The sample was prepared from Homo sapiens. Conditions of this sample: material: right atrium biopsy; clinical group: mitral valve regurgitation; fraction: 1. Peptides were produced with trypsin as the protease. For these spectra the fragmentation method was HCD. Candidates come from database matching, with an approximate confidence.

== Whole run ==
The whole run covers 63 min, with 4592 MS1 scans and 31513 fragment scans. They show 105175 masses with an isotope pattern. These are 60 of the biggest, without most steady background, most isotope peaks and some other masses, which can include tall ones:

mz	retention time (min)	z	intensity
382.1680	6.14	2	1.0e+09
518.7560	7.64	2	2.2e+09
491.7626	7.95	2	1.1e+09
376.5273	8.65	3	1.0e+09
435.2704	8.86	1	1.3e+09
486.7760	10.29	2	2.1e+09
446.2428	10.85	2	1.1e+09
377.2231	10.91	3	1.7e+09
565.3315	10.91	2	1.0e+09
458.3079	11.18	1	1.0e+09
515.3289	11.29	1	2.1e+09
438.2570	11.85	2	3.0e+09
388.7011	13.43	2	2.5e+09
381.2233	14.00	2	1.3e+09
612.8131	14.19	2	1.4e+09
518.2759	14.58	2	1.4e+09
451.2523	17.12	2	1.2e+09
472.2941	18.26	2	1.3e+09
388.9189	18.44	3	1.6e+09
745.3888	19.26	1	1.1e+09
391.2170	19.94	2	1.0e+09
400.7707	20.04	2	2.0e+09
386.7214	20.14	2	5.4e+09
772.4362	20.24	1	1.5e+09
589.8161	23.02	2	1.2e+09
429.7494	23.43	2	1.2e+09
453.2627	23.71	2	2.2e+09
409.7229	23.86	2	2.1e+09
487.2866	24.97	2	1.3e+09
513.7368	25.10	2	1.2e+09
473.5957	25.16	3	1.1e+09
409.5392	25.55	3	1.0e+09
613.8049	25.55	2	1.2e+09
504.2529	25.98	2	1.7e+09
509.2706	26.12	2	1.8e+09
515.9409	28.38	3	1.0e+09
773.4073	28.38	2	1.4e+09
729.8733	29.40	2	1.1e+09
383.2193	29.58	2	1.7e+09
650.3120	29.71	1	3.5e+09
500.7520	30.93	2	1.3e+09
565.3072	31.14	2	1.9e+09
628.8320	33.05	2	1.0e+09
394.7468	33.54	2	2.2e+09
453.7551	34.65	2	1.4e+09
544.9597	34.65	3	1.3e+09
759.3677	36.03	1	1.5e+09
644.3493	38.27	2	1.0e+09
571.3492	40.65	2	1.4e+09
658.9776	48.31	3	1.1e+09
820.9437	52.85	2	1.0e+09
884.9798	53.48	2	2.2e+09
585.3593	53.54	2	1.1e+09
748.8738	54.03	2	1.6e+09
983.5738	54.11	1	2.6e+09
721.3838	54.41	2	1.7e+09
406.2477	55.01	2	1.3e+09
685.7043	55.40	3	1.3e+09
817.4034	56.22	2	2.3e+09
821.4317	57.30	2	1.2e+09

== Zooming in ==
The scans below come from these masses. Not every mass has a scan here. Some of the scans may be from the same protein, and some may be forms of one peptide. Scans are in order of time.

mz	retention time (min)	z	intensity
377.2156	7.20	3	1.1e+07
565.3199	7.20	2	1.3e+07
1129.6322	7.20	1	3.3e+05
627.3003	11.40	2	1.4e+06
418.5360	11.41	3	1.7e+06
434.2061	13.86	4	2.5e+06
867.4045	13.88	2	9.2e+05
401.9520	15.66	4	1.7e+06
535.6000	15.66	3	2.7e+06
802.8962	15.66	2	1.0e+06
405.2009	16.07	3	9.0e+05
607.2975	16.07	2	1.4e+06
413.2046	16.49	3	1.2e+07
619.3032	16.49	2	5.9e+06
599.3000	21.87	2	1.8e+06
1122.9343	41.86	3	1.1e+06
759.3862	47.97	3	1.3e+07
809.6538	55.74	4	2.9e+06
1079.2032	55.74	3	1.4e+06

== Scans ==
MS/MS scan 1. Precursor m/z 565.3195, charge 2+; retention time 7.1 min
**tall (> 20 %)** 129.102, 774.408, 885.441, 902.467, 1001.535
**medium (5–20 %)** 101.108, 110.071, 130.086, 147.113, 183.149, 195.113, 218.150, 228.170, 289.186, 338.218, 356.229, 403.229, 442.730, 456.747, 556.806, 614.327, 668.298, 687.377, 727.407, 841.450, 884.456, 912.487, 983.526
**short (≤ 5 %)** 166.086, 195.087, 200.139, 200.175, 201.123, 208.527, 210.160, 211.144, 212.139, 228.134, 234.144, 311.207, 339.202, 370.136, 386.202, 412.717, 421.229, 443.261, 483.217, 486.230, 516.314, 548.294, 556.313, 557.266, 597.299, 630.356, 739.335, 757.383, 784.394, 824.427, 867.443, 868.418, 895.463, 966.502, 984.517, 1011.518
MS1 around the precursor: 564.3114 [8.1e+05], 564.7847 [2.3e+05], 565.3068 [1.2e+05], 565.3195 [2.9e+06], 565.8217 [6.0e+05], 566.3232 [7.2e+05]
Proposed sequence: KVQSGNINAAK (prob. 99%)
From: T-complex protein 1 subunit gamma (CCT3, P49368)
Explained peaks: y1-H2O 129.102; y9 902.467; y8 774.408; y9-NH3 885.441; y10 1001.535; y1 147.113; y2 218.150; y4 403.229; parent-NH3++ 556.806; y7 687.377; y3 289.186; y1-NH3 130.086; y9-H2O 884.456; b2 228.170; b8 841.450; b9 912.487; y9-H2O++ 442.730; b7 727.407; b6 614.327; b10 983.526; b9++ 456.747; b3 356.229; b3-H2O 338.218; a1 101.108; y5 516.314; b8++ 421.229; b2-H2O 210.160; y10-NH3 984.517; internal VQ 228.134; b10-NH3 966.502; b9-NH3 895.463; b2-NH3 211.144; y2-NH3 201.123; parent-H2O++ 556.313; y2-H2O 200.139; y8-NH3 757.383; b8-NH3 824.427; b3-NH3 339.202; b8-NH3++ 412.717; y6 630.356; y4-NH3 386.202; b6-NH3 597.299; b4 443.261; a2 200.175

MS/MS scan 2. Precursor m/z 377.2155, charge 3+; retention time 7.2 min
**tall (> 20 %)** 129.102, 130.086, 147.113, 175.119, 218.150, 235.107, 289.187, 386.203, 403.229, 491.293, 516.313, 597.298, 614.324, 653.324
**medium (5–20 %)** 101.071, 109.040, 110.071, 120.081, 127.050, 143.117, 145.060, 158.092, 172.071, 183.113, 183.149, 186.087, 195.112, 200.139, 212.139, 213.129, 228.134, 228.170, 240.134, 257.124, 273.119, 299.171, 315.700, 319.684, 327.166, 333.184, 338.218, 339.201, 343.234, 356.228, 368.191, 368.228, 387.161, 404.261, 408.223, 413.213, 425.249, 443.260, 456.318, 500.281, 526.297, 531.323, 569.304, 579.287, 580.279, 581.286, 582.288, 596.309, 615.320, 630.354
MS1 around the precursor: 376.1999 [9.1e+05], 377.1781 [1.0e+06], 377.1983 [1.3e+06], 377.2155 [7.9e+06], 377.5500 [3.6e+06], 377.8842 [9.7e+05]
The same neutral mass as scan 1, in a different charge state and at about the same time. Shared peaks include that scan's b4, b6, y1, y2, y3, y4, y5 and y6.
Proposed sequence: KVQSGNINAAK (prob. 99%)
From: T-complex protein 1 subunit gamma (CCT3, P49368)
Explained peaks: y1-H2O 129.102; y4 403.229; y1 147.113; y3 289.187; b6 614.324; b6-NH3 597.298; y4-NH3 386.203; y2 218.150; y1-NH3 130.086; y5 516.313; internal NA 186.087; b3 356.228; internal VQ 228.134; b5 500.281; internal NA-CO 158.092; y2-H2O 200.139; internal INA 299.171; b4-H2O++ 213.129; b3-H2O 338.218; b4-H2O 425.249; b6-H2O 596.309; internal NINA 413.213; b2 228.170; b4 443.260; internal NAA 257.124; y6 630.354; internal QSGN 387.161; internal SG-H2O 127.050; internal GN 172.071; Imm-Q 101.071; internal SG 145.060; internal QSG 273.119; b3-NH3 339.201

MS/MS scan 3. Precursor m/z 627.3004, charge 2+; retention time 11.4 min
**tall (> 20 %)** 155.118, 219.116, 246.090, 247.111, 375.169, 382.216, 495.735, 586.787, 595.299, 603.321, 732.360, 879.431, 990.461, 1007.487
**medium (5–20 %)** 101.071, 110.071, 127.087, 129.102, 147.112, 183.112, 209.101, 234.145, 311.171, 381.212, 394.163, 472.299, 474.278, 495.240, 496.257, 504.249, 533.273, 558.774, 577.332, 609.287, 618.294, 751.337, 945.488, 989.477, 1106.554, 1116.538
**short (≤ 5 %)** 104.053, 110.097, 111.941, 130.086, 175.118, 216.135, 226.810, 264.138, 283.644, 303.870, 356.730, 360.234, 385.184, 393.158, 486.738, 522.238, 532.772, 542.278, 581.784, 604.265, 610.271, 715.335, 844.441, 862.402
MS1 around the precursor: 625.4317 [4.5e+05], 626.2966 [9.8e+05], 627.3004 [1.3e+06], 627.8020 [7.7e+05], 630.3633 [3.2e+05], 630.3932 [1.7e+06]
Proposed sequence: M[+15.9949]VQFEENGRK (prob. 99%)
From: T-complex protein 1 subunit gamma (CCT3, P49368)
Explained peaks: y8 1007.487; a2 219.116; y7 879.431; y6 732.360; parent-CH4SO++ 595.299; b3 375.169; y8-NH3 990.461; b2 247.111; y5 603.321; y8-NH3++ 495.735; y8-H2O 989.477; Imm-Q 101.071; b3-CH4SO 311.171; y1-H2O 129.102; y8-H2O++ 495.240; y4 474.278; y8++ 504.249; parent-H2O++ 618.294; y9 1106.554; y1 147.112; b2-CH4SO 183.112; y6-NH3 715.335; y1-NH3 130.086; y7-NH3 862.402; Imm-M 104.053; b4 522.238; y3 360.234

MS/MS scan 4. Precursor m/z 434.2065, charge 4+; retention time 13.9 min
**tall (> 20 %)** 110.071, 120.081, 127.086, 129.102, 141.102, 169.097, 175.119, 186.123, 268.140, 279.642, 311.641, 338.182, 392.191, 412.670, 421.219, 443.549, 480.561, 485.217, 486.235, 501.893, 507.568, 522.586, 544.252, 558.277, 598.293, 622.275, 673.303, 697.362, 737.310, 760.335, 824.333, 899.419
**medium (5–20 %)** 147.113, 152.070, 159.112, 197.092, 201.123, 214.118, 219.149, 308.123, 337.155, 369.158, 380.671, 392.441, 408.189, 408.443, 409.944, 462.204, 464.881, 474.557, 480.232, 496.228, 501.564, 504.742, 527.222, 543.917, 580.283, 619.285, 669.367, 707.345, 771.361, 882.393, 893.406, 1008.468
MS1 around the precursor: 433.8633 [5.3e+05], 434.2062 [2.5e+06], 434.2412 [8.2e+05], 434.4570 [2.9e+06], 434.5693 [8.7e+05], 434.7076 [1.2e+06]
Proposed sequence: NVQRPESVSDHM[+15.9949]YR (prob. 99%)
From: 5'-deoxynucleotidase HDDC2 (HDDC2, Q7Z4H3)
Explained peaks: a2 186.123; Imm-H 110.071; y3-CH4SO 421.219; y4-CH4SO++ 279.642; y6-CH4SO 760.335; y4-CH4SO 558.277; y4++ 311.641; y6 824.333; y12+++ 507.568; y6++ 412.670; y3 485.217; y2 338.182; y4 622.275; y1 175.119; y5-CH4SO 673.303; y11+++ 464.881; y6-CH4SO++ 380.671; b2-NH3 197.092; b6-NH3 707.345; b2 214.118; y5++ 369.158; y5-CH4SO++ 337.155; y7++ 462.204

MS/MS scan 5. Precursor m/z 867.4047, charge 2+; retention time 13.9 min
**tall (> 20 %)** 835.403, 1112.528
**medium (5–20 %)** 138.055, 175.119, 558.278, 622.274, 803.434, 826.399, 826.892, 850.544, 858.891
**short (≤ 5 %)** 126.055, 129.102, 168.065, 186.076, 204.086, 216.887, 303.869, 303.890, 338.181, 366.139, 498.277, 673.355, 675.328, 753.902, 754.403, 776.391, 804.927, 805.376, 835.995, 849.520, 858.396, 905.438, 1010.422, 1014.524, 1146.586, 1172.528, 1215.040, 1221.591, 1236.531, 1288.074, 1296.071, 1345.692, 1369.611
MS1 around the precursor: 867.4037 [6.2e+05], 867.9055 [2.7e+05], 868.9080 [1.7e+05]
The same neutral mass as scan 4, at another charge and at about the same time. Shared peaks include scan 4's y1, y2 and y4.
Proposed sequence: NVQRPESVSDHM[+15.9949]YR (prob. 90%)
From: 5'-deoxynucleotidase HDDC2 (HDDC2, Q7Z4H3)
Explained peaks: parent-CH4SO++ 835.403; b10 1112.528; y4-CH4SO 558.278; y4 622.274; y1 175.119; parent-NH3++ 858.891; parent-H2O++ 858.396; y10-CH4SO 1172.528; y10 1236.531; b4 498.277; y8 1010.422; y2 338.181

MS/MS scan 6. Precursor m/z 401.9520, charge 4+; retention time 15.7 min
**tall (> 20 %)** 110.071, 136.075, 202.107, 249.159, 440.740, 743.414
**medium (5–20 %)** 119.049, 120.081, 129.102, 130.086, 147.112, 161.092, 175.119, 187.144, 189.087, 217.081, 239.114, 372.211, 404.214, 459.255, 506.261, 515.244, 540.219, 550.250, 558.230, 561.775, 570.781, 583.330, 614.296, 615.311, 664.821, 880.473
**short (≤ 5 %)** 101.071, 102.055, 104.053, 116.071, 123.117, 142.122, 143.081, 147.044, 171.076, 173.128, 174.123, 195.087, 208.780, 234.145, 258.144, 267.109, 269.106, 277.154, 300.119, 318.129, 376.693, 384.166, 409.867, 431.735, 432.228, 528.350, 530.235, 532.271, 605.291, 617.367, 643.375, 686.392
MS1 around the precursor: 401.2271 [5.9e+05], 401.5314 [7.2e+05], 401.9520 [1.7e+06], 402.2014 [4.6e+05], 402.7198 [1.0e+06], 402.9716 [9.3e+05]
Proposed sequence: YLTSEMHGARPGASK (prob. 99%)
From: von Willebrand factor (VWF, P04275)
Explained peaks: Imm-Y 136.075; y8 743.414; y9++ 440.740; a2 249.159; Imm-H 110.071; y1-H2O 129.102; y12++ 614.296; y10++ 506.261; y1-NH3 130.086; internal TS-CO 161.092; y9 880.473; y1 147.112; y11++ 570.781; y8++ 372.211; internal TS 189.087; y5 459.255; y13++ 664.821; y11-H2O++ 561.775; internal SE 217.081; y12+++ 409.867; Imm-E 102.055; internal TS-H2O 171.076; internal TSE-H2O 300.119; b2 277.154; internal MH 269.106; y12-H2O++ 605.291; Imm-M 104.053; y7 686.392; y9-NH3++ 432.228; internal TSE 318.129; y9-H2O++ 431.735; y2 234.145; internal HG 195.087

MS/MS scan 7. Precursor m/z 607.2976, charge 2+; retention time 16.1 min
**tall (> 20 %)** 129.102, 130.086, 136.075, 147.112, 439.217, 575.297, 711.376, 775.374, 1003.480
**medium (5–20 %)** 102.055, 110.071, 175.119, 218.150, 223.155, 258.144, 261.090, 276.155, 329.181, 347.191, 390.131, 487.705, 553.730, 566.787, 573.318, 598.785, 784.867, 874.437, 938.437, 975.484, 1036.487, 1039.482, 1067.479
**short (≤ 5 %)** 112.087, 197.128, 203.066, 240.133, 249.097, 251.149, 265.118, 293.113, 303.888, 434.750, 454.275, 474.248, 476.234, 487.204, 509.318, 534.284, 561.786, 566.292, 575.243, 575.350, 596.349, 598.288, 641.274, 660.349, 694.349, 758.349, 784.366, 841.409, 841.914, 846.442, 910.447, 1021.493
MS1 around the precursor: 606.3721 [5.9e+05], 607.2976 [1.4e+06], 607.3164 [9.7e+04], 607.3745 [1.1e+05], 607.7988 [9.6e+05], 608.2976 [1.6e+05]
Proposed sequence: RM[+15.9949]GIVSDYEK (prob. 99%)
From: Ubiquitin-like modifier-activating enzyme 5 (UBA5, Q9GZZ9)
Explained peaks: parent-CH4SO++ 575.297; b7-CH4SO 711.376; b7 775.374; y1 147.112; y1-H2O 129.102; Imm-Y 136.075; b9-CH4SO 1003.480; y1-NH3 130.086; y3 439.217; b9 1067.479; b8-CH4SO 874.437; y2-H2O 258.144; b8 938.437; y2 276.155; Imm-E 102.055; parent-NH3++ 598.785; b5 573.318; y9-H2O 1039.482; parent-H2O++ 598.288; y5 641.274; b4 474.248; b5-CH4SO 509.318; b6 660.349; b7-NH3 758.349; b6-CH4SO 596.349; y8 910.447; Imm-R-NH3 112.087

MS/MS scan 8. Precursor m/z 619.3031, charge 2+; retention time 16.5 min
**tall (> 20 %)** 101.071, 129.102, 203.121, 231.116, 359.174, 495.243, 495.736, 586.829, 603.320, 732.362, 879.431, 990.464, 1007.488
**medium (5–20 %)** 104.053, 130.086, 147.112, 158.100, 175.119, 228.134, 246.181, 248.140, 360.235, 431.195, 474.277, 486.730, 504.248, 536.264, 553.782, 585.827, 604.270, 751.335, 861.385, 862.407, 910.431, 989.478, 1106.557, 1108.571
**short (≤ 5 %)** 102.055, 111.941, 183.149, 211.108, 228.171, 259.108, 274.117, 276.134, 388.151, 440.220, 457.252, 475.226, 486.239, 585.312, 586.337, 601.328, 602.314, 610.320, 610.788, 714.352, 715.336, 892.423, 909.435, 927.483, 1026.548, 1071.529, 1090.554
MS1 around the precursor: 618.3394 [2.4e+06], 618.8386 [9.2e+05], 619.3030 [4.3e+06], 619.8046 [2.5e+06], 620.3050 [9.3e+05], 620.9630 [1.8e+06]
Relative to scan 3, the neutral mass is about 15.99 Da lighter. Recurring here: that scan's y3, y4, y5, y6, y7, y8, y8++ and y9. Moved by the same mass: scan 3's b2 to 231.116, b3 to 359.174.
Proposed sequence: MVQFEENGRK (prob. 99%)
From: T-complex protein 1 subunit gamma (CCT3, P49368)
Explained peaks: y7 879.431; a2 203.121; y8 1007.488; y8-NH3++ 495.736; y6 732.362; y8-H2O++ 495.243; y1-H2O 129.102; b2 231.116; Imm-Q 101.071; y8-NH3 990.464; y5 603.320; b3 359.174; y8++ 504.248; y4 474.277; Imm-M 104.053; y8-H2O 989.478; y9++ 553.782; y1 147.112; internal VQ 228.134; y7-NH3 862.407; y9 1106.557; internal QF-CO 248.140; y3 360.235; y1-NH3 130.086; y7++ 440.220; y6-H2O 714.352; Imm-E 102.055; y6-NH3 715.336; parent-NH3++ 610.788; internal QF 276.134; y5-H2O 585.312; y4-NH3 457.252

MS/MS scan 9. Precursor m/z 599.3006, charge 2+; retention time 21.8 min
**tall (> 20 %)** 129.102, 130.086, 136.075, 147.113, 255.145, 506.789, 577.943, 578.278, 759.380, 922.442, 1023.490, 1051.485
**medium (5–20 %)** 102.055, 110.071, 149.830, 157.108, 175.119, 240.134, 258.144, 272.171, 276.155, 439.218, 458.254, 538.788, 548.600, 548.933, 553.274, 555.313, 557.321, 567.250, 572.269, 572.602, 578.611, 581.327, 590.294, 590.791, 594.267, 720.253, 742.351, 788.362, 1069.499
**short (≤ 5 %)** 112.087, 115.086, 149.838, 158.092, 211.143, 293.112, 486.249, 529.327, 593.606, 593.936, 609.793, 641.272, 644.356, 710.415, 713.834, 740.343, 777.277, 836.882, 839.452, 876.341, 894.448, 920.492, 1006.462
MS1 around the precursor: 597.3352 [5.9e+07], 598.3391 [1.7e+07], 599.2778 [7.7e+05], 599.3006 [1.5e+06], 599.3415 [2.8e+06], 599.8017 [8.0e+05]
Compared with scan 7, the neutral mass is about 15.99 Da lighter. Recurring here: that scan's y1, y2, y3 and y5. Moved by the same mass: scan 7's b4 to 458.254, b5 to 557.321, b6 to 644.356, b7 to 759.380, b8 to 922.442.
Proposed sequence: RMGIVSDYEK (prob. 99%)
From: Ubiquitin-like modifier-activating enzyme 5 (UBA5, Q9GZZ9)
Explained peaks: b7 759.380; y1 147.113; b9 1051.485; Imm-Y 136.075; b8 922.442; y1-H2O 129.102; y1-NH3 130.086; a9 1023.490; y2-H2O 258.144; y3 439.218; b5 557.321; y2 276.155; parent-NH3++ 590.791; Imm-E 102.055; b7-NH3 742.351; parent-H2O++ 590.294; b4 458.254; b6 644.356; y5 641.272; a5 529.327; Imm-R-NH3 112.087; a8 894.448; y6 740.343; internal YE 293.112

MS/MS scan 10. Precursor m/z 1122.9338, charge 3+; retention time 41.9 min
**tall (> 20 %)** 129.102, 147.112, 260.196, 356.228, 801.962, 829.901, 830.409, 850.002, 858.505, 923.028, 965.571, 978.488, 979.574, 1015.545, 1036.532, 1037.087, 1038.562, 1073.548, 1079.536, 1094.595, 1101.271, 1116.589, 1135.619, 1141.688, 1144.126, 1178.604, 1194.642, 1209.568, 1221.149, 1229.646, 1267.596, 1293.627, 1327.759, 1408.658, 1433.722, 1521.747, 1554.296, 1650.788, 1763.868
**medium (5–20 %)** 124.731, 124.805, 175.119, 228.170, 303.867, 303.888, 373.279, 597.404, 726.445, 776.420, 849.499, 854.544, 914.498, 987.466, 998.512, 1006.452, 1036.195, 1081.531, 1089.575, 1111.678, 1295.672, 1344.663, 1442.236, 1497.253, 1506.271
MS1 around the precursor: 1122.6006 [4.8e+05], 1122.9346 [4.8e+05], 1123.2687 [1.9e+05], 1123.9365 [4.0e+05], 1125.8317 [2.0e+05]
Proposed sequence: unidentified

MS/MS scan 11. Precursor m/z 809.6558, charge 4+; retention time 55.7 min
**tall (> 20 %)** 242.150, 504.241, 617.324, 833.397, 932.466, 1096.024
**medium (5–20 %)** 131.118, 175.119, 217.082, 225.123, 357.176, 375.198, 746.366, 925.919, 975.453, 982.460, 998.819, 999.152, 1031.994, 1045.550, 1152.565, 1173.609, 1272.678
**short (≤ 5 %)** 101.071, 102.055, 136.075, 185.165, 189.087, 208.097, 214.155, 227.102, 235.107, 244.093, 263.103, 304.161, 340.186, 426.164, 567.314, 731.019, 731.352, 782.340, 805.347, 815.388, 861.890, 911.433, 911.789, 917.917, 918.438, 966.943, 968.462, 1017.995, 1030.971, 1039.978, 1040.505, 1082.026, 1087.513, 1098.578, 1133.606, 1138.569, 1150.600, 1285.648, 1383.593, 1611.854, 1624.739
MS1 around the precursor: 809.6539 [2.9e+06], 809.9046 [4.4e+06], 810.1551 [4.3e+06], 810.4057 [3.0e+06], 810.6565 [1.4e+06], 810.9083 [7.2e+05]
Proposed sequence: LQDFYDSTAGKFNHPEIVQLVSELEAER (prob. 99%)
From: 5'-deoxynucleotidase HDDC2 (HDDC2, Q7Z4H3)
Explained peaks: y7 833.397; y8 932.466; y5 617.324; b19++ 1096.024; b4 504.241; b2 242.150; y6 746.366; b18++ 1031.994; y9 1045.550; y3 375.198; y26+++ iso1 999.152; b20++ 1152.565; b3 357.176; b2-NH3 225.123; y10 1173.609; y1 175.119; b17++ 982.460; b16++ 925.919; internal SE 217.082; y26+++ 998.819; y11 1272.678; b19+++ iso1 731.352; Imm-Q 101.071; internal DF-CO 235.107; Imm-Y 136.075; internal PEI 340.186; internal DF 263.103; b19-NH3++ 1087.513; y7-H2O 815.388; internal QD 244.093; y14 1611.854; internal PE 227.102; b14 1624.739; internal PEIVQ 567.314; internal ST 189.087; a2 214.155; b19+++ 731.019; b6 782.340; y2 304.161; internal DFY 426.164; Imm-E 102.055

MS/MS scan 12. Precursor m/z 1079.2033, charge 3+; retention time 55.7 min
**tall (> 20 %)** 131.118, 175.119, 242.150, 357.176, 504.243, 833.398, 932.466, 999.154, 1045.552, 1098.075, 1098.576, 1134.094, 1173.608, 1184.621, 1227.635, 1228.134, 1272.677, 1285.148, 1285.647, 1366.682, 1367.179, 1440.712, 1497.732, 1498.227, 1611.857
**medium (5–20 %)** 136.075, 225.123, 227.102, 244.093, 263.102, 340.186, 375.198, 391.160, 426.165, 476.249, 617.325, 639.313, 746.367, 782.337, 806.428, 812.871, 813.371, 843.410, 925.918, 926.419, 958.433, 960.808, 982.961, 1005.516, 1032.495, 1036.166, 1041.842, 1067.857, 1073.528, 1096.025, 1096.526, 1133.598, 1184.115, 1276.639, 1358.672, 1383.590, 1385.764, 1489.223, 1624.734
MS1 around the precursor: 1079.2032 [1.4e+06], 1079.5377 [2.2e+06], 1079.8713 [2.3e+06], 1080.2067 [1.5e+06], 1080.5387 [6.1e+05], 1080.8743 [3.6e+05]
Same neutral mass as scan 11, in a different charge state and at about the same time. Shared peaks include that scan's y5, y6, y7, y8, y9, y10, y11 and y14.
Proposed sequence: LQDFYDSTAGKFNHPEIVQLVSELEAER (prob. 99%)
From: 5'-deoxynucleotidase HDDC2 (HDDC2, Q7Z4H3)
Explained peaks: y23++ iso1 1285.647; y22++ iso1 1228.134; b3 357.176; y14 1611.857; b2 242.150; y8 932.466; y7 833.398; y10 1173.608; y11 1272.677; y9 1045.552; y19++ iso1 1098.576; y20++ iso1 1134.094; y22++ 1227.635; y23++ 1285.148; y21++ iso1 1184.621; b4 504.243; b24++ 1366.682; y1 175.119; y26++ 1497.732; y19++ 1098.075; y12 1385.764; internal QD 244.093; y5 617.325; a4 476.249; b2-NH3 225.123; b14 1624.734; b16++ iso1 926.419; b19++ iso1 1096.526; y20++ 1133.598; internal PE 227.102; y3 375.198; y14++ 806.428; b16++ 925.918; y21++ 1184.115; parent-NH3+++ 1073.528; internal PEI 340.186; internal DFY 426.165; internal QDF 391.160; y26-NH3++ 1489.223; b14++ iso1 813.371; b6 782.337; y6 746.367; y23-NH3++ 1276.639; Imm-Y 136.075; y17++ 1005.516; internal DF 263.102; b19++ 1096.025; b14++ 812.871

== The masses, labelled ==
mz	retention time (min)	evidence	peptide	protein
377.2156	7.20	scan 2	KVQSGNINAAK	CCT3
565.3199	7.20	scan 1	KVQSGNINAAK	CCT3
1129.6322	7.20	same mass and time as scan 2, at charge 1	KVQSGNINAAK	CCT3
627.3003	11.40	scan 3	M[+15.9949]VQFEENGRK	CCT3
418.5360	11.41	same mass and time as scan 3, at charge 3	M[+15.9949]VQFEENGRK	CCT3
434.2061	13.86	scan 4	NVQRPESVSDHM[+15.9949]YR	HDDC2
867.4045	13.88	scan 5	NVQRPESVSDHM[+15.9949]YR	HDDC2
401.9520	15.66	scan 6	YLTSEMHGARPGASK	VWF
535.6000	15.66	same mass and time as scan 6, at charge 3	YLTSEMHGARPGASK	VWF
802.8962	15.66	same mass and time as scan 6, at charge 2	YLTSEMHGARPGASK	VWF
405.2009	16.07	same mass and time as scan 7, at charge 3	RM[+15.9949]GIVSDYEK	UBA5
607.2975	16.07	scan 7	RM[+15.9949]GIVSDYEK	UBA5
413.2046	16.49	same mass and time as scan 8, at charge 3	MVQFEENGRK	CCT3
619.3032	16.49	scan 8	MVQFEENGRK	CCT3
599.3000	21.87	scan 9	RMGIVSDYEK	UBA5
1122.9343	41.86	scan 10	not assigned	-
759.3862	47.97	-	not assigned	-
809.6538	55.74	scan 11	LQDFYDSTAGKFNHPEIVQLVSELEAER	HDDC2
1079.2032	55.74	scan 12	LQDFYDSTAGKFNHPEIVQLVSELEAER	HDDC2

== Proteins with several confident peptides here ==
- Scans 1, 2, 3 and 8: 2 peptides of T-complex protein 1 subunit gamma (CCT3, P49368). These scans cover residues 21-31 and 182-191 of its 545 residues.
- Scans 4, 5, 11 and 12: 2 peptides of 5'-deoxynucleotidase HDDC2 (HDDC2, Q7Z4H3). These scans cover residues 39-52 and 164-191 of its 204 residues.